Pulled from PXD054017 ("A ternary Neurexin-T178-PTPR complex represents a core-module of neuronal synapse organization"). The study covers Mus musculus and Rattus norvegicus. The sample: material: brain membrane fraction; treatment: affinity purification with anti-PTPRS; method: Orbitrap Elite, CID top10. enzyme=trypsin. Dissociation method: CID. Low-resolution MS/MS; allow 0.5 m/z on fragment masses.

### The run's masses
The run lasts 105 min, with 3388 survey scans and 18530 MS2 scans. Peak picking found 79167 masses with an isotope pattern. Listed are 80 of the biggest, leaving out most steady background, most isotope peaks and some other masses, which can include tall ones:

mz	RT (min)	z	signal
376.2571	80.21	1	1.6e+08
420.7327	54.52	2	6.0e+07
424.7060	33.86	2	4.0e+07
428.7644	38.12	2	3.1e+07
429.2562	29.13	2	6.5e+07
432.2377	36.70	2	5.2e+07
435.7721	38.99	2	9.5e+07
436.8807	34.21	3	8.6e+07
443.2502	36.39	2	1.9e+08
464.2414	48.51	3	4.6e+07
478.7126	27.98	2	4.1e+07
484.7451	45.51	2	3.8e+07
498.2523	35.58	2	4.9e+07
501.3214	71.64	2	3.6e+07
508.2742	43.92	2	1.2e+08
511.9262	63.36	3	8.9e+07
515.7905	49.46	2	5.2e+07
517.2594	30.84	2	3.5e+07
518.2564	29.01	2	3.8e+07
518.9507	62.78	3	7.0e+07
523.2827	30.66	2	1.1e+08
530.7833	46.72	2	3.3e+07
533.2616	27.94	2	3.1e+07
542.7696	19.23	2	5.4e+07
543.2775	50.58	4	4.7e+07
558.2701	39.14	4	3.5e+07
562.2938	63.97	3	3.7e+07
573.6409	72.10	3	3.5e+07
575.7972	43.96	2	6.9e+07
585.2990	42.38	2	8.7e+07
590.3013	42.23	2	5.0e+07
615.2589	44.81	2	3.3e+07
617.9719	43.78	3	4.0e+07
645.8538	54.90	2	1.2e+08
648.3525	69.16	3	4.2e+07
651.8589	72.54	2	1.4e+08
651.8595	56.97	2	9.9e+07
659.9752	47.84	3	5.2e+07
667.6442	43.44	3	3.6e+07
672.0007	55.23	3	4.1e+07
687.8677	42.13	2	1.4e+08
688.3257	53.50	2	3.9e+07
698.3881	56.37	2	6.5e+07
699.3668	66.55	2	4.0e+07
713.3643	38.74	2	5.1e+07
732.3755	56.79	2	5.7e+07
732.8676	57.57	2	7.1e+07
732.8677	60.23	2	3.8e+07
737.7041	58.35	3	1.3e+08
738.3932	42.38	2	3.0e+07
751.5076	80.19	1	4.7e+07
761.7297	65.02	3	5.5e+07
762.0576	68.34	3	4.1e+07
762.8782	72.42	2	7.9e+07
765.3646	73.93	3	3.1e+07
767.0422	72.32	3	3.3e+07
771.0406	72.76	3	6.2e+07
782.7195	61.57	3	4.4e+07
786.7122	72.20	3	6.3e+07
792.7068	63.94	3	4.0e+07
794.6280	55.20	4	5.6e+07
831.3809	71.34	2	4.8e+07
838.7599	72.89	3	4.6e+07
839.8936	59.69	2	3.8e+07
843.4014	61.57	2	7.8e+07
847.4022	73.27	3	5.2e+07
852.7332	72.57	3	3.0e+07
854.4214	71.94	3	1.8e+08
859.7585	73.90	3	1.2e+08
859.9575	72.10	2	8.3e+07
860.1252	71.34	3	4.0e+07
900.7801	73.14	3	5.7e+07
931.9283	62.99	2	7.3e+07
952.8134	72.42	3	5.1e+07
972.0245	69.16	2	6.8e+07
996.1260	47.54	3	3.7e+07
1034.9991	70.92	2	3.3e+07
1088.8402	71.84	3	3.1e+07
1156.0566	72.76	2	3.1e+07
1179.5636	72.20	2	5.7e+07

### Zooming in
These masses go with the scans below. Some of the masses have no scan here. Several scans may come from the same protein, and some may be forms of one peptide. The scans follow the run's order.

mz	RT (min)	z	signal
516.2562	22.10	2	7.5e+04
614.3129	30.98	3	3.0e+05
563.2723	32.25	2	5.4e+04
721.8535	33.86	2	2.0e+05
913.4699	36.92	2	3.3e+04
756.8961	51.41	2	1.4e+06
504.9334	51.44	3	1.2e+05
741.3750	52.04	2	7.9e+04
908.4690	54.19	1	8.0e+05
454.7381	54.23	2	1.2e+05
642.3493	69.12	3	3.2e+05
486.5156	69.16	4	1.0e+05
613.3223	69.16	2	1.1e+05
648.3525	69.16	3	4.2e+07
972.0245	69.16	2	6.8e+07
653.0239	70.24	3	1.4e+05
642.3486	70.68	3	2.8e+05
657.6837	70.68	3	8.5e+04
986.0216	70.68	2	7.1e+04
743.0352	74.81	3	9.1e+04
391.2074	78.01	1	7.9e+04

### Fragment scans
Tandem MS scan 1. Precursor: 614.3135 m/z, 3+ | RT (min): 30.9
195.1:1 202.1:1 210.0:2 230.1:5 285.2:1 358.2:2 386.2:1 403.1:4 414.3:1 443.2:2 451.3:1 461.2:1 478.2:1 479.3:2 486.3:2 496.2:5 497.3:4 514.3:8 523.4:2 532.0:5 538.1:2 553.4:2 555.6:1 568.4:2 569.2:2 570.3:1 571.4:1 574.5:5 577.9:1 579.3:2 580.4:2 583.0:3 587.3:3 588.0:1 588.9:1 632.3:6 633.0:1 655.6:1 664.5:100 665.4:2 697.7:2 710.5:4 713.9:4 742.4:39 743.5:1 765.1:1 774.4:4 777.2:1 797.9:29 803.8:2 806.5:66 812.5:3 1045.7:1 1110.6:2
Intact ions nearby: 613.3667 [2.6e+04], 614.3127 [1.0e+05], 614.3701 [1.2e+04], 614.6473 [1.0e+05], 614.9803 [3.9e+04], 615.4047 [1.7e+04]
Peptide: TQQGVPGQPM[Oxidation]NLRAEAK
Chance of being right: 99%
Also possible: none close
Protein: Receptor-type tyrosine-protein phosphatase S (Ptprs, B0V2N1, Mus musculus)
Assigned peaks:
b2: 230.1
b3: 358.2
a5: 486.3
b5-H2O: 496.2
b5: 514.3
y9++: 523.4
y5: 574.5
y10++: 587.3
y12++: 664.5
y13++: 713.9
y14++: 742.4
y15-NH3++ or y15-H2O++: 797.9
y15++: 806.5
b15++: 812.5

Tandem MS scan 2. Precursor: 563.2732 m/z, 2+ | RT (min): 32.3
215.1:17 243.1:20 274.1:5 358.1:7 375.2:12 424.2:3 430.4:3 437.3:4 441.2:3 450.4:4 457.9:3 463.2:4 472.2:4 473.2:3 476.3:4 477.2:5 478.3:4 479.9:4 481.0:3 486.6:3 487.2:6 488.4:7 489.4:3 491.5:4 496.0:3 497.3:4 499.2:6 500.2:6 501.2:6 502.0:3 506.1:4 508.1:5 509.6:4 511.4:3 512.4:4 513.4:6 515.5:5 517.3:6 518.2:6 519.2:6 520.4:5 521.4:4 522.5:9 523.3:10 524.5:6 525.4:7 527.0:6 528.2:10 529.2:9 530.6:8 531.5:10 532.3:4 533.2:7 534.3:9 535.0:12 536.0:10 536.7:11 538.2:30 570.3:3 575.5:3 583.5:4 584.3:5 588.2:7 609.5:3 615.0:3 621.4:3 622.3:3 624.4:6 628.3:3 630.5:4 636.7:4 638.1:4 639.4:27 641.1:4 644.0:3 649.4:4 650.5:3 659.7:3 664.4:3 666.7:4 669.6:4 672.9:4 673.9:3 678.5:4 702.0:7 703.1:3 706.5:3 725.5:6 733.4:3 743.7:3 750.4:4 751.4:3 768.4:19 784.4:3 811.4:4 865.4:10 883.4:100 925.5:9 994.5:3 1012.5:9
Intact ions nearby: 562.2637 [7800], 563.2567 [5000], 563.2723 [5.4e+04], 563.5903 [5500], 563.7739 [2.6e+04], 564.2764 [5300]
Peptide: LEDETYTVR
Chance of being right: 99%
Also possible: none close
Protein: Receptor-type tyrosine-protein phosphatase S (Ptprs, B0V2N1, Mus musculus)
Assigned peaks:
a2: 215.1
b2: 243.1
y2: 274.1
b3: 358.1
y3: 375.2
b4: 487.2
y4: 538.2
b5-H2O: 570.3
b5: 588.2
y5: 639.4
y6: 768.4
y7-H2O: 865.4
y7: 883.4
y8: 1012.5

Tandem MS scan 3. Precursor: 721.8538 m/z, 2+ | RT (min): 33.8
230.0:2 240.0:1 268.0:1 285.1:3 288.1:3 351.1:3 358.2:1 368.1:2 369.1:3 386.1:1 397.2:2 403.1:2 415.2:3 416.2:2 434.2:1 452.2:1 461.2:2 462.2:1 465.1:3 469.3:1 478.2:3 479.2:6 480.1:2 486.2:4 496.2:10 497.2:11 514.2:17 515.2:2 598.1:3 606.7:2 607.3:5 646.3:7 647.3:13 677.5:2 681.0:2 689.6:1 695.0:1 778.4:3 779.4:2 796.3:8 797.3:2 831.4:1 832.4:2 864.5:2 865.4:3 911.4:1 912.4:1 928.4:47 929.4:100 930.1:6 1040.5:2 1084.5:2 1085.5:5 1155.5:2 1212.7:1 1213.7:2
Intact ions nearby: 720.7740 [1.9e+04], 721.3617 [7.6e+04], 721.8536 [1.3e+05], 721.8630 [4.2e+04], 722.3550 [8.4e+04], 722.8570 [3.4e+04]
Relative to scan 1, this peptide measures about 398.23 Da lighter. Recurring here: that scan's b2 and b5. Moved by the same mass, divided by the ion's charge: scan 1's y12++ to 465.1 (y8++ here), y15++ to 607.3 (y11++ here).
Peptide: TQQGVPGQPM[Oxidation]N[Deamidated]LR
Chance of being right: 98%
Also possible: none close
Protein: Receptor-type tyrosine-protein phosphatase S (Ptprs, B0V2N1, Mus musculus)
Assigned peaks:
b2: 230.0
y2: 288.1
y3: 403.1
b4: 415.2
y8++: 465.1
a5: 486.2
b5-H2O: 496.2
b5-NH3: 497.2
b5: 514.2
b5 isotope: 515.2
y11++: 607.3
y5: 647.3
b8-H2O: 778.4
b8-H2O isotope: 779.4
b8: 796.3
b8 isotope: 797.3
a9: 865.4
y8: 929.4
y10: 1085.5
b11: 1155.5
y11: 1213.7

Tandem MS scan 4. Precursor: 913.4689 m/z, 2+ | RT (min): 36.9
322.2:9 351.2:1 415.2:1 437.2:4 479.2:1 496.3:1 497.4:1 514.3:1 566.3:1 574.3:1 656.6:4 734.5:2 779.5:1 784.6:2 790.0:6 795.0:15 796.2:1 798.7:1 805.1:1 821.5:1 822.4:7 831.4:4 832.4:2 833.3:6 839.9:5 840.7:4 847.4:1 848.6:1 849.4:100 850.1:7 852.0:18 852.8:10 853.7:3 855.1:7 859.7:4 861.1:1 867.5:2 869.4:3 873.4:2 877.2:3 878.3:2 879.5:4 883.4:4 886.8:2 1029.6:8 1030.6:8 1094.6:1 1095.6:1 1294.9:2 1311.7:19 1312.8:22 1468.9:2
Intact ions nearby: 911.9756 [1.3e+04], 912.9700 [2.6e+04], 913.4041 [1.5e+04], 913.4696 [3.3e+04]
Peptide: TQQGVPGQPMNLRAEAK isolated at M+1
Chance of being right: 90%
Also possible: none close
Protein: Receptor-type tyrosine-protein phosphatase S (Ptprs, B0V2N1, Mus musculus)
Assigned peaks:
y12++: 656.6
b16++: 839.9
y9: 1029.6
y12: 1311.7

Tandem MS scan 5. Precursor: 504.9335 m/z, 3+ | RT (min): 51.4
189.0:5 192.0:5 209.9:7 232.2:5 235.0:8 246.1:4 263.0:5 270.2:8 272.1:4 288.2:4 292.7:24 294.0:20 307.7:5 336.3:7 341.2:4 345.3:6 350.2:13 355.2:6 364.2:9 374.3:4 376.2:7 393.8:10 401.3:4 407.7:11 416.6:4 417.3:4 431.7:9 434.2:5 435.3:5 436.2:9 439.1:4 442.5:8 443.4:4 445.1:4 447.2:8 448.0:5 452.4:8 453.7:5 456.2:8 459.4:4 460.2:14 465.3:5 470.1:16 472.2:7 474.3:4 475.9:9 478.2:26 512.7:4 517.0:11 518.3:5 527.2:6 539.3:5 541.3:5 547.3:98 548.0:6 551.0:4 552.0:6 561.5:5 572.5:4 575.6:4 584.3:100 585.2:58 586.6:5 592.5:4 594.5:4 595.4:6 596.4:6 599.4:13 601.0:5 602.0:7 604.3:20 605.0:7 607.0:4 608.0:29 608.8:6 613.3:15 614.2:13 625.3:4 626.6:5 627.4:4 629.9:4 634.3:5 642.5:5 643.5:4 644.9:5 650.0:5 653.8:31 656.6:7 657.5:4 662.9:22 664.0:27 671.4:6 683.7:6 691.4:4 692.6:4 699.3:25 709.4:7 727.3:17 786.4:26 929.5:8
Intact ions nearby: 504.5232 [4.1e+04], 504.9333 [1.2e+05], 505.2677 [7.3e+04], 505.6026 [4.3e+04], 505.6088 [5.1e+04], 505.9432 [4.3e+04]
Peptide: TSVGDGPLSDPIQVK
Chance of being right: 99%
Also possible: none close
Protein: Receptor-type tyrosine-protein phosphatase S (Ptprs, B0V2N1, Mus musculus)
Assigned peaks:
b2: 189.0
y2: 246.1
b3-H2O: 270.2
b3: 288.2
y5++: 292.7
y6++: 350.2
b8++: 364.2
y7++: 393.8
b9++: 407.7
b5: 460.2
b6: 517.0
y5: 584.3
y12-H2O++: 604.3
y12++: 613.3
y13-H2O++: 653.8
y13++: 662.9
y6: 699.3
b8: 727.3
y7: 786.4

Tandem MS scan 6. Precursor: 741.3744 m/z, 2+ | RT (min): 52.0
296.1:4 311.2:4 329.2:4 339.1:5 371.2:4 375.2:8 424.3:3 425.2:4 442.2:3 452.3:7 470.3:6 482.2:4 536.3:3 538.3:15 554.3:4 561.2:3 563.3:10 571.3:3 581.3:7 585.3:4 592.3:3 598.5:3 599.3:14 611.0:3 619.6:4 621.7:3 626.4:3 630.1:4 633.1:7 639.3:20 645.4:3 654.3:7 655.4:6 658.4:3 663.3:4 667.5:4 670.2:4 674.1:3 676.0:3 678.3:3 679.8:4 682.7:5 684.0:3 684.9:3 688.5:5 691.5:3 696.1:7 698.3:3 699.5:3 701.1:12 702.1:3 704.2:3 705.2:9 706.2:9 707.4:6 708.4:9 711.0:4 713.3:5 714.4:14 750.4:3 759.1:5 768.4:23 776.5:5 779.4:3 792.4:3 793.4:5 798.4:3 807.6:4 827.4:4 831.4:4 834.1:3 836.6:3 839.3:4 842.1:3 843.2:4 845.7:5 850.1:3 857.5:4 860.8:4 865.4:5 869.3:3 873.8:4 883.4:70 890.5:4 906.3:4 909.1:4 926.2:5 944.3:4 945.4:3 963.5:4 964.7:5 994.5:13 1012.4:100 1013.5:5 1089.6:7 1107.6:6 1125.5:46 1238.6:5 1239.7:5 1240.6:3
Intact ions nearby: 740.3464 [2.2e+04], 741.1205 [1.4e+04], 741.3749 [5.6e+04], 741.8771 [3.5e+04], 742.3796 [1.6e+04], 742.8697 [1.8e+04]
Compared with scan 2, the neutral mass is about 356.20 Da heavier. Recurring here: scan 2's y3, y4, y5, y6, y7 and y8. Shifted by that mass: that scan's b2 to 599.3 (b6 here), b3 to 714.4 (b7 here).
Peptide: VGSLLEDETYTVR
Chance of being right: 99%
Also possible: none close
Protein: Receptor-type tyrosine-protein phosphatase S (Ptprs, B0V2N1, Mus musculus)
Assigned peaks:
a4: 329.2
b4-H2O: 339.1
y3: 375.2
b5-H2O: 452.3
b5: 470.3
y4: 538.3
y9++: 563.3
b6-H2O: 581.3
b6: 599.3
y5: 639.3
b7: 714.4
y6-H2O: 750.4
y6: 768.4
y7-H2O: 865.4
y7: 883.4
y8-H2O: 994.5
y8: 1012.4
y8 isotope: 1013.5
b10-H2O: 1089.6
y9: 1125.5
y10: 1238.6
y10 isotope: 1239.7

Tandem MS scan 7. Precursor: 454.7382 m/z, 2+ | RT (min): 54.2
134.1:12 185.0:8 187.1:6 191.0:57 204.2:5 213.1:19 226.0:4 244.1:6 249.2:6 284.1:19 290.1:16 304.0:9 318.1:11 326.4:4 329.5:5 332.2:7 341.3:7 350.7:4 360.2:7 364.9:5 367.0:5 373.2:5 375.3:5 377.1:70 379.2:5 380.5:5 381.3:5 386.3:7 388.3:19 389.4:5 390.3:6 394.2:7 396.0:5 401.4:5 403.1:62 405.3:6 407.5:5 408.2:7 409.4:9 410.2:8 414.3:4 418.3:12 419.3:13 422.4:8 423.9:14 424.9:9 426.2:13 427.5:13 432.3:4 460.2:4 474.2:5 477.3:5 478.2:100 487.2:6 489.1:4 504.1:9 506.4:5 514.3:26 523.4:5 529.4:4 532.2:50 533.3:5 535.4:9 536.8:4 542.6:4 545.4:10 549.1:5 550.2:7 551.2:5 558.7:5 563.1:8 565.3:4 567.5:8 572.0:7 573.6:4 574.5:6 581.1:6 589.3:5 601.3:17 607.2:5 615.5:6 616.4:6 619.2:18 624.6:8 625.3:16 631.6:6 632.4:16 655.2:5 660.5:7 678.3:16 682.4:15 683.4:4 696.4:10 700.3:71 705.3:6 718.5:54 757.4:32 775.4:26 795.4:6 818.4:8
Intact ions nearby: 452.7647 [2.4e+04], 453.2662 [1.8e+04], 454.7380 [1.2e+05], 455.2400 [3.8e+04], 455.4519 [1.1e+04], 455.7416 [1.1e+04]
Peptide: VLAFTSVGD
Chance of being right: 99%
Also possible: none close
Protein: Receptor-type tyrosine-protein phosphatase S (Ptprs, B0V2N1, Mus musculus)
Assigned peaks:
y1: 134.1
a2: 185.0
y2: 191.0
b2: 213.1
b3: 284.1
y3: 290.1
y4: 377.1
y5-H2O: 460.2
y5: 478.2
b5-H2O: 514.3
b5: 532.2
b5 isotope: 533.3
b6-H2O: 601.3
y6: 625.3
y7-H2O: 678.3
y7: 696.4
b7-H2O: 700.3
b7: 718.5
b8-H2O: 757.4
b8: 775.4

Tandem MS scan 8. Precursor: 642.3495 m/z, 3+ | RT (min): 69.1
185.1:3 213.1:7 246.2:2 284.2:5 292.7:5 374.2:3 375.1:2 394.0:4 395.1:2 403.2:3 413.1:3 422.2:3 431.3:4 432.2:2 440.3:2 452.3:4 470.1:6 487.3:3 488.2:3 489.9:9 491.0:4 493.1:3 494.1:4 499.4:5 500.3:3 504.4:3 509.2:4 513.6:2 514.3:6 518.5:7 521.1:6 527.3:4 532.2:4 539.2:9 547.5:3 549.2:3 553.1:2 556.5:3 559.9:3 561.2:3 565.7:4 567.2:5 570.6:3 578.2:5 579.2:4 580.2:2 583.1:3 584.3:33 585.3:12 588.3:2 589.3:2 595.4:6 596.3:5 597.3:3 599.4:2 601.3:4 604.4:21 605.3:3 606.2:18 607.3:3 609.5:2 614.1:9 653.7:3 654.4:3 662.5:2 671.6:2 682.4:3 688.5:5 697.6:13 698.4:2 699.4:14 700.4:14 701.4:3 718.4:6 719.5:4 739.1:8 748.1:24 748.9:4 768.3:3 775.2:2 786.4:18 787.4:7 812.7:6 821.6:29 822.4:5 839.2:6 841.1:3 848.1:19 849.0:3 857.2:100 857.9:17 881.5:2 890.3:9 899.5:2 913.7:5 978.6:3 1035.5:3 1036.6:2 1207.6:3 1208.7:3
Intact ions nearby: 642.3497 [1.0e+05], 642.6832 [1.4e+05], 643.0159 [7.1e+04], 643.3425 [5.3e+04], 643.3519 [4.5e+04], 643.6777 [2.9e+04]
Peptide: no reliable match

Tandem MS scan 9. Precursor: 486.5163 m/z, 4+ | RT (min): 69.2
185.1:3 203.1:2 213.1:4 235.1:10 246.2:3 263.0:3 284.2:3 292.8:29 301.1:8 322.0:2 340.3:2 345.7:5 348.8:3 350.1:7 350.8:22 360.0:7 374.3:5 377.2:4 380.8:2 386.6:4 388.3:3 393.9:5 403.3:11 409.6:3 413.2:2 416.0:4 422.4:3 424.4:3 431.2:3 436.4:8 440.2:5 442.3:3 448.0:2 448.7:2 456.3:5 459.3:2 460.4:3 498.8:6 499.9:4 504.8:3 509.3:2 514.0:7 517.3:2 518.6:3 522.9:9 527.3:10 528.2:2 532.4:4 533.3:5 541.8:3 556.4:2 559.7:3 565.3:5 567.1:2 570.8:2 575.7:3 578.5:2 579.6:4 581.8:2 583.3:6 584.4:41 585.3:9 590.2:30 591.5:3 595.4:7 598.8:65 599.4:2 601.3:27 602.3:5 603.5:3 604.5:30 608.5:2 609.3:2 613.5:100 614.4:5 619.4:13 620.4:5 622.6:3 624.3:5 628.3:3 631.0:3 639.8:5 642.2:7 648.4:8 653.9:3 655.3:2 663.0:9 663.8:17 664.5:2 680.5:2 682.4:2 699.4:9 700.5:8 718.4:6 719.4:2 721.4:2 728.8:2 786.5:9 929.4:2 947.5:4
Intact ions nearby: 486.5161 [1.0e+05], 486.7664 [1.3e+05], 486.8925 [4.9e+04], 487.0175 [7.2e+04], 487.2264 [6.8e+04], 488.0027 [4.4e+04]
Against scan 5, this peptide measures about 430.26 Da heavier. The peaks in common include scan 5's y2, y5, y5++, y6, y7, y12++ and y13++. Shifted by that mass: that scan's b2 to 619.4 (b6 here), b3 to 718.4 (b7 here), b6 to 947.5 (b10 here).
Peptide: VLAFTSVGDGPLSDPIQVK
Chance of being right: 99%
Also possible: none close
Protein: Receptor-type tyrosine-protein phosphatase S (Ptprs, B0V2N1, Mus musculus)
Assigned peaks:
y2: 246.2
b3: 284.2
y5++: 292.8
y3: 374.3
a4: 403.3
b11++: 522.9
y10++: 527.3
b5: 532.4
y5: 584.4
y5 isotope: 585.3
b6-H2O: 601.3
b6-H2O isotope: 602.3
y12-H2O++: 604.5
y12++: 613.5
b6: 619.4
b6 isotope: 620.4
y13++: 663.0
y6: 699.4
b7: 718.4
b7 isotope: 719.4
y7: 786.5
b10: 947.5

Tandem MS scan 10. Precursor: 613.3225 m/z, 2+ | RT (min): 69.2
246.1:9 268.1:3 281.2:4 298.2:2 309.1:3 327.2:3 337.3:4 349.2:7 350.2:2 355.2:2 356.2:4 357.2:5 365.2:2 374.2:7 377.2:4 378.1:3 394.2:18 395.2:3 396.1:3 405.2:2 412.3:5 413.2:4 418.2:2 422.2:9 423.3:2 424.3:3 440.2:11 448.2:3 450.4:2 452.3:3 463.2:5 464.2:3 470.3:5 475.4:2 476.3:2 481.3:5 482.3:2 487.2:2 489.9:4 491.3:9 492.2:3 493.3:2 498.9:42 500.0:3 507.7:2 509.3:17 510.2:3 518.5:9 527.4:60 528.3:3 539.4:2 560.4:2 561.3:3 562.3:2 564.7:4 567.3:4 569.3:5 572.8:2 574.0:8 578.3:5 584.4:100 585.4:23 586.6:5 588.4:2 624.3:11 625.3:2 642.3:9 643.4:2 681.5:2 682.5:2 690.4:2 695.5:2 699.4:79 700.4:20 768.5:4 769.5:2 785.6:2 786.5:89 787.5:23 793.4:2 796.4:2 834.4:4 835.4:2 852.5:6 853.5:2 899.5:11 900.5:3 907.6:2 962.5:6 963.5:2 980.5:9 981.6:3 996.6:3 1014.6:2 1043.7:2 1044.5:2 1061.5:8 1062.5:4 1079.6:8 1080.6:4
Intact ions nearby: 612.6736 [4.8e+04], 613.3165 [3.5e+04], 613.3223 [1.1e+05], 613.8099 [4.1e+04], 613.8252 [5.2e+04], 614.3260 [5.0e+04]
Relative to scan 5, this peptide measures about 287.15 Da lighter. Recurring here: that scan's y2, y5, y6 and y7. Moved by the same mass: that scan's b8 to 440.2 (b5 here).
Peptide: GDGPLSDPIQVK
Chance of being right: 99%
Also possible: none close
Protein: Receptor-type tyrosine-protein phosphatase S (Ptprs, B0V2N1, Mus musculus)
Assigned peaks:
y2: 246.1
b4-H2O: 309.1
b4: 327.2
y3-H2O: 356.2
y3-NH3: 357.2
y3: 374.2
a5: 412.3
b5-H2O: 422.2
b5-H2O isotope: 423.3
b5: 440.2
y9++: 498.9
b6-H2O: 509.3
b6-H2O isotope: 510.2
y10-H2O++: 518.5
y10++ or b6: 527.4
y5-NH3: 567.3
y5: 584.4
y5 isotope: 585.4
b7-H2O: 624.3
b7-H2O isotope: 625.3
b7: 642.3
b7 isotope: 643.4
y6-NH3: 682.5
y6: 699.4
y6 isotope: 700.4
y7-H2O: 768.5
y7: 786.5
y7 isotope: 787.5
b9-H2O: 834.4
b9-H2O isotope: 835.4
b9: 852.5
b9 isotope: 853.5
y8: 899.5
y8 isotope: 900.5
b10-H2O: 962.5
b10: 980.5
b10 isotope: 981.6
y9: 996.6
b11-H2O: 1061.5
b11: 1079.6
b11 isotope: 1080.6

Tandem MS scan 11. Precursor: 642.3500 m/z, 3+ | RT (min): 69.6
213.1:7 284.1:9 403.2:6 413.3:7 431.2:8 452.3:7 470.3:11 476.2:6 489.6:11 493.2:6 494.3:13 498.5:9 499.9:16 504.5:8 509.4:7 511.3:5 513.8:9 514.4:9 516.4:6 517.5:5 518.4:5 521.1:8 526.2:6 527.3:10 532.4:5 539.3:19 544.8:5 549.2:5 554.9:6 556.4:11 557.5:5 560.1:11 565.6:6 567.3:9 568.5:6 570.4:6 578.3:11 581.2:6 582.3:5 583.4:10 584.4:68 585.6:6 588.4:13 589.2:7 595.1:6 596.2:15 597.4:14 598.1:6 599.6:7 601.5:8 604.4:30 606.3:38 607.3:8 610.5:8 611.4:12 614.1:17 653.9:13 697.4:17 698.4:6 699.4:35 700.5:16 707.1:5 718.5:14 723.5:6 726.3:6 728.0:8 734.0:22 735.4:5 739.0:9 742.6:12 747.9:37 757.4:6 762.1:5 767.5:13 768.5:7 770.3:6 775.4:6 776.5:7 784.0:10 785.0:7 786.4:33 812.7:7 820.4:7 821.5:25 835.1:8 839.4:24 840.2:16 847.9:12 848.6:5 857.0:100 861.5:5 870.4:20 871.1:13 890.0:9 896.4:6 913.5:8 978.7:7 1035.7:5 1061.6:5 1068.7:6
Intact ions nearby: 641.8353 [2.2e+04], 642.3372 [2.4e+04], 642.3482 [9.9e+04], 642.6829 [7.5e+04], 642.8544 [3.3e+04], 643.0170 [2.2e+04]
Relative to scan 9, the neutral mass is about 18.01 Da lighter. Recurring here: scan 9's b3, b5, b7, y5, y6, y7 and y10++. Moved by the same mass, divided by the ion's charge: that scan's b11++ to 513.8, y12++ to 604.4, y13++ to 653.9.
Peptide: VLAFTSVGD[Dehydrated]GPLSDPIQVK
Chance of being right: 85%
Also possible: none close
Protein: Receptor-type tyrosine-protein phosphatase S (Ptprs, B0V2N1, Mus musculus)
Assigned peaks:
b2: 213.1
b3: 284.1
b4-H2O: 413.3
b4: 431.2
y4-NH3: 470.3
b11++: 513.8
y10++: 527.3
b5: 532.4
y5: 584.4
y5 isotope: 585.6
y12++: 604.4
b13++: 614.1
y13++: 653.9
y14++: 697.4
y6: 699.4
y6 isotope: 700.5
b7: 718.5
y15++: 747.9
b8-H2O: 757.4
b16-H2O++: 767.5
b8: 775.4
y7: 786.4
y16++: 821.5
y17++: 857.0
b18++: 890.0
y18++: 913.5

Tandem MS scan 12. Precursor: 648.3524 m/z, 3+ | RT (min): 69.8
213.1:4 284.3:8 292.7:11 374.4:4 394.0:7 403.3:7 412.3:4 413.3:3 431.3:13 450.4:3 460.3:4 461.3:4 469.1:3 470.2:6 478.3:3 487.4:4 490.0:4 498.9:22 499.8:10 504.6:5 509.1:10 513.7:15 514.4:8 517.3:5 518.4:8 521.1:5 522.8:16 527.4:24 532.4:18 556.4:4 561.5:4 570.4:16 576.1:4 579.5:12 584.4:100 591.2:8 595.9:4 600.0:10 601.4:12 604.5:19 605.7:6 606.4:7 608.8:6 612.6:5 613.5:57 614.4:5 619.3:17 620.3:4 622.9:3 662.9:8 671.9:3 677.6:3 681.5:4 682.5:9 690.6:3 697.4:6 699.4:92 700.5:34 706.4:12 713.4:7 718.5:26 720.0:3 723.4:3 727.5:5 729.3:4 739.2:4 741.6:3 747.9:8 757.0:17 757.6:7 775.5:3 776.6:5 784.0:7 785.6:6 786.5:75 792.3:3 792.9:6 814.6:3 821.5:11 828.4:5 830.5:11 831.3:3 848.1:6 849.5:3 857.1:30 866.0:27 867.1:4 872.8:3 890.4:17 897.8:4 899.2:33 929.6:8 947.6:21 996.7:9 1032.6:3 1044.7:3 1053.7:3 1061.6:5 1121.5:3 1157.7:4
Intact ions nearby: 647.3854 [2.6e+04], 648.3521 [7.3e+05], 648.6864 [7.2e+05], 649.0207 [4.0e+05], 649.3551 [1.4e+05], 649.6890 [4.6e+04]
Same neutral mass as scan 9, in a different charge state. The peaks in common include scan 9's b11++, y5, y5++, y6, y7, y10++, y12++ and y13++.
Peptide: VLAFTSVGDGPLSDPIQVK
Chance of being right: 99%
Also possible: none close
Protein: Receptor-type tyrosine-protein phosphatase S (Ptprs, B0V2N1, Mus musculus)
Assigned peaks:
b2: 213.1
b3: 284.3
y5++: 292.7
b4: 431.3
y4: 487.4
y9++: 498.9
b11-H2O++: 513.7
y10-H2O++: 518.4
b11++: 522.8
y10++: 527.4
b5: 532.4
b12-H2O++: 570.4
b12++: 579.5
y5: 584.4
b6-H2O: 601.4
y12-H2O++: 604.5
y12++: 613.5
b6: 619.3
b6 isotope: 620.3
b13++: 622.9
y13++: 662.9
y6-NH3: 682.5
y6: 699.4
y6 isotope: 700.5
y14++: 706.4
b7: 718.5
y15++: 757.0
b8: 775.5
y7: 786.5
y16-H2O++: 821.5
y16++: 830.5
y17-H2O++: 857.1
y17++: 866.0
b9 or b18-H2O++: 890.4
b18++: 899.2
b10: 947.6
y9: 996.7
b11: 1044.7
y10: 1053.7
b12: 1157.7

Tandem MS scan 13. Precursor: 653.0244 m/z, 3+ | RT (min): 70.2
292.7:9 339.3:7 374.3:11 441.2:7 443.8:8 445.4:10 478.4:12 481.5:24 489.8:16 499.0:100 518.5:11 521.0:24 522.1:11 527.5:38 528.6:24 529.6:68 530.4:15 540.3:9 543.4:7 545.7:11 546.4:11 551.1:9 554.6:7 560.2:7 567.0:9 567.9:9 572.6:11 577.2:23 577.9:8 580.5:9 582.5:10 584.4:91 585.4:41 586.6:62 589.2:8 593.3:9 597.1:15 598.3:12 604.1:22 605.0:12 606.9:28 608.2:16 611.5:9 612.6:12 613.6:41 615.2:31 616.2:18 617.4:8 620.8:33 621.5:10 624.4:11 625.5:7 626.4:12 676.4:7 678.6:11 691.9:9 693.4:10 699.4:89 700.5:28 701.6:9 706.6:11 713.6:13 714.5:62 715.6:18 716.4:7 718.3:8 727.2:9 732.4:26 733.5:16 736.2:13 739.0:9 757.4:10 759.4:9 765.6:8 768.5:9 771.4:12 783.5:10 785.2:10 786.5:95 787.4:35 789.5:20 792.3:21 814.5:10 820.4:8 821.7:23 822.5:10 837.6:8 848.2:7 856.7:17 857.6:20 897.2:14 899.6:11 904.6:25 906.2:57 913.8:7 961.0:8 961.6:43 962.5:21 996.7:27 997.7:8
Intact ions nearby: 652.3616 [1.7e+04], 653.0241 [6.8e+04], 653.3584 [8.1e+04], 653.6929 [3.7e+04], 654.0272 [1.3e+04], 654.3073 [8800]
Peptide: no confident match

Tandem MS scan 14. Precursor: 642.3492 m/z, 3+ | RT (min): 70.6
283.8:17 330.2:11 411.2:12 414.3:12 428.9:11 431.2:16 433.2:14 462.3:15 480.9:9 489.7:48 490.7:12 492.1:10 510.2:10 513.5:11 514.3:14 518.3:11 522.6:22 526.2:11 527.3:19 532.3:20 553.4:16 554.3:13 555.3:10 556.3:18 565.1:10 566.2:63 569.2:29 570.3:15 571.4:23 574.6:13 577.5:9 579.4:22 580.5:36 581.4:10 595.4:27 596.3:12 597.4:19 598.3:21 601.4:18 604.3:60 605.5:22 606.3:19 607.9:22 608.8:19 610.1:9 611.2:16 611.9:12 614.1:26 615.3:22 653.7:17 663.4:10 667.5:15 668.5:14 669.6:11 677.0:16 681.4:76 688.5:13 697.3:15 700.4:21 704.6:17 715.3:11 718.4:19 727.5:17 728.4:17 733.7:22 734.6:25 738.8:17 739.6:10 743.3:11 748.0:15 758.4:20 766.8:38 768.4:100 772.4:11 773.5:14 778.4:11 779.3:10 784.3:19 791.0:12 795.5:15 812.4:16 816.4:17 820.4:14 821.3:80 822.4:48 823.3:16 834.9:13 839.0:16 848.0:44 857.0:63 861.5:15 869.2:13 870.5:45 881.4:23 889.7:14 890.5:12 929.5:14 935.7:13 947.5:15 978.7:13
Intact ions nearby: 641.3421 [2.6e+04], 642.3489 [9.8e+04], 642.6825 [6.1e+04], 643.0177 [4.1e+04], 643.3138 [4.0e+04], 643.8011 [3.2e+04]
Peptide: VLAFTSVGDGPLSD[Dehydrated]PIQVK
Chance of being right: 45%
Also possible: none close
Protein: Receptor-type tyrosine-protein phosphatase S (Ptprs, B0V2N1, Mus musculus), if the peptide is right
Assigned peaks:
b4: 431.2
y9++: 489.7
y10++: 518.3
b5: 532.3
y5-H2O: 566.2
b12++: 579.4
y12++: 604.3
y6: 681.4
y14++: 697.3
b7: 718.4
y15++: 748.0
y7: 768.4
y16++: 821.3
y17++: 857.0
y8: 881.4
b10: 947.5

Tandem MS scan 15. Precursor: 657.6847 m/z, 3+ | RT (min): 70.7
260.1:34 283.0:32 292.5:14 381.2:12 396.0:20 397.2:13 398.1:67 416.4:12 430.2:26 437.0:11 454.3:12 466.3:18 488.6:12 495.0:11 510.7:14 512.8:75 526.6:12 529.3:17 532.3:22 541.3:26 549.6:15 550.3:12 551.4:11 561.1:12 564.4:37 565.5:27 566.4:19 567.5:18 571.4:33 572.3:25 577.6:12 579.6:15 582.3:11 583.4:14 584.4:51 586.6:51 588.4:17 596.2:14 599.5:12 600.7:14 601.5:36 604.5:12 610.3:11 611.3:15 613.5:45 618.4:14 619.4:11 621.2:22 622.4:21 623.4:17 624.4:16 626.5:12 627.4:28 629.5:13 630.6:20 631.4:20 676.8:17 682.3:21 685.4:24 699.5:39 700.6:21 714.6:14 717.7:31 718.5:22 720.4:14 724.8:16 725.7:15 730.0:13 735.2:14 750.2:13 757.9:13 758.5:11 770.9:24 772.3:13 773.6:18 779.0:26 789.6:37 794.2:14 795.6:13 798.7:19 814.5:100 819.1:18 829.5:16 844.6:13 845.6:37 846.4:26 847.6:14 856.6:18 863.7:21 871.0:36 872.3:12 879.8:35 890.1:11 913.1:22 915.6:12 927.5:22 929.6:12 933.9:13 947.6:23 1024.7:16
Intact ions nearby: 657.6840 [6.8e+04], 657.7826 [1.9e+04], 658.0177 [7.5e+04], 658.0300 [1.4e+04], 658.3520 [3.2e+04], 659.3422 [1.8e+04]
Compared with scan 9, this peptide measures about 28.00 Da heavier. Shared peaks include that scan's b5, b10, y5 and y6. Moved by the same mass, divided by the ion's charge: that scan's y7 to 814.5, y10++ to 541.3, y12++ to 627.4.
Peptide: VLAFTSVGDGPLS[Formyl]DPIQVK
Chance of being right: 90%
Also possible: none close
Protein: Receptor-type tyrosine-protein phosphatase S (Ptprs, B0V2N1, Mus musculus)
Assigned peaks:
y9++: 512.8
b5: 532.3
y10++: 541.3
b12++: 579.6
y5: 584.4
b6-H2O: 601.5
y12++: 627.4
y6: 699.5
y6 isotope: 700.6
y14++: 720.4
y7: 814.5
y16++: 844.6
b17++: 863.7
y17++: 879.8
b18++: 913.1
y8: 927.5
b10: 947.6
y9: 1024.7

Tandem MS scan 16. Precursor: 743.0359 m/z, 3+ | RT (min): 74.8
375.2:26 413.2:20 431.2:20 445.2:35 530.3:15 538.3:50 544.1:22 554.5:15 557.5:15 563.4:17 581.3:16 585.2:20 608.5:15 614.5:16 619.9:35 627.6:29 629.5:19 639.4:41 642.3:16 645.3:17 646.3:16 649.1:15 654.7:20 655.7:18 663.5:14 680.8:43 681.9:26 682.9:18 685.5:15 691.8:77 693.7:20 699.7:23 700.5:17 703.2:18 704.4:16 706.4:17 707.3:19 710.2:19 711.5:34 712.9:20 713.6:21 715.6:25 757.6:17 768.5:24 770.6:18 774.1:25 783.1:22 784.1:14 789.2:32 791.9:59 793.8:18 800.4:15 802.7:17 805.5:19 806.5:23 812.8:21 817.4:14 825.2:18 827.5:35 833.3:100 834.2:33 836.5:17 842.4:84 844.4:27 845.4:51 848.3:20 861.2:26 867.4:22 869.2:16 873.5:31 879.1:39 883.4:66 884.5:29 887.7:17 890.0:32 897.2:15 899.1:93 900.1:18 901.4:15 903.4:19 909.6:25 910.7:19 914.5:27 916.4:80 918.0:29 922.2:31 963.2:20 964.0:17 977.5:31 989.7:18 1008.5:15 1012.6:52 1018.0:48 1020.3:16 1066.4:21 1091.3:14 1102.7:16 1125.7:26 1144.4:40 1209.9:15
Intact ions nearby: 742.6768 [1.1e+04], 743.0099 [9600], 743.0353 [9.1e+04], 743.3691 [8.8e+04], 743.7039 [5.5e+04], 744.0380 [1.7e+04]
Against scan 6, this peptide measures about 745.35 Da heavier. Recurring here: scan 6's y3, y4, y5, y6, y7, y8 and y9.
Peptide: DDSLLTTVGSLLEDETYTVR
Chance of being right: 99%
Also possible: none close
Protein: Receptor-type tyrosine-protein phosphatase S (Ptprs, B0V2N1, Mus musculus)
Assigned peaks:
y3: 375.2
b4-H2O: 413.2
b4: 431.2
y4: 538.3
b12++: 608.5
y10++: 619.9
y5: 639.4
b6: 645.3
y11++: 663.5
y12++: 691.8
y6: 768.5
y14++: 791.9
y15++: 842.4
b8 or b16++: 845.4
y7: 883.4
y16++: 899.1
b18++: 977.5
y8: 1012.6
b19-H2O++: 1018.0
b11: 1102.7
y9: 1125.7

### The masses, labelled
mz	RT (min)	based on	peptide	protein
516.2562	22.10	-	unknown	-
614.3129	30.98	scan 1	TQQGVPGQPM[Oxidation]NLRAEAK	Ptprs
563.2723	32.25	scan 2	LEDETYTVR	Ptprs
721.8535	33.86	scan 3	TQQGVPGQPM[Oxidation]N[Deamidated]LR	Ptprs
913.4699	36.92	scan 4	TQQGVPGQPMNLRAEAK isolated at M+1	Ptprs
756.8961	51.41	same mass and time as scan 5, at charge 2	TSVGDGPLSDPIQVK	Ptprs
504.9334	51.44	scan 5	TSVGDGPLSDPIQVK	Ptprs
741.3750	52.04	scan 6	VGSLLEDETYTVR	Ptprs
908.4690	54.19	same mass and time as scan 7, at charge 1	VLAFTSVGD	Ptprs
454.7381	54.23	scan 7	VLAFTSVGD	Ptprs
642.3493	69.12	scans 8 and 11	VLAFTSVGD[Dehydrated]GPLSDPIQVK	Ptprs
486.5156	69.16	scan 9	VLAFTSVGDGPLSDPIQVK	Ptprs
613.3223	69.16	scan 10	GDGPLSDPIQVK	Ptprs
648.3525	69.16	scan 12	VLAFTSVGDGPLSDPIQVK	Ptprs
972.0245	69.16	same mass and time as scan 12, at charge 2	VLAFTSVGDGPLSDPIQVK	Ptprs
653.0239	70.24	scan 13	unknown	-
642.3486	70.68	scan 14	VLAFTSVGDGPLSD[Dehydrated]PIQVK (only a guess)	Ptprs, if the peptide is right
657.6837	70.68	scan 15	VLAFTSVGDGPLS[Formyl]DPIQVK	Ptprs
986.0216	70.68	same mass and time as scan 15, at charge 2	VLAFTSVGDGPLS[Formyl]DPIQVK	Ptprs
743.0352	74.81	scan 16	DDSLLTTVGSLLEDETYTVR	Ptprs
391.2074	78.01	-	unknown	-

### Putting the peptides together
- Scans 1, 2, 3, 4, 5, 6, 7, 9, 10, 11, 12, 15 and 16: 9 peptides of Receptor-type tyrosine-protein phosphatase S (Ptprs, B0V2N1, Mus musculus). These scans cover residues 468-523 of its 1907 residues. Scan 14 may belong here too.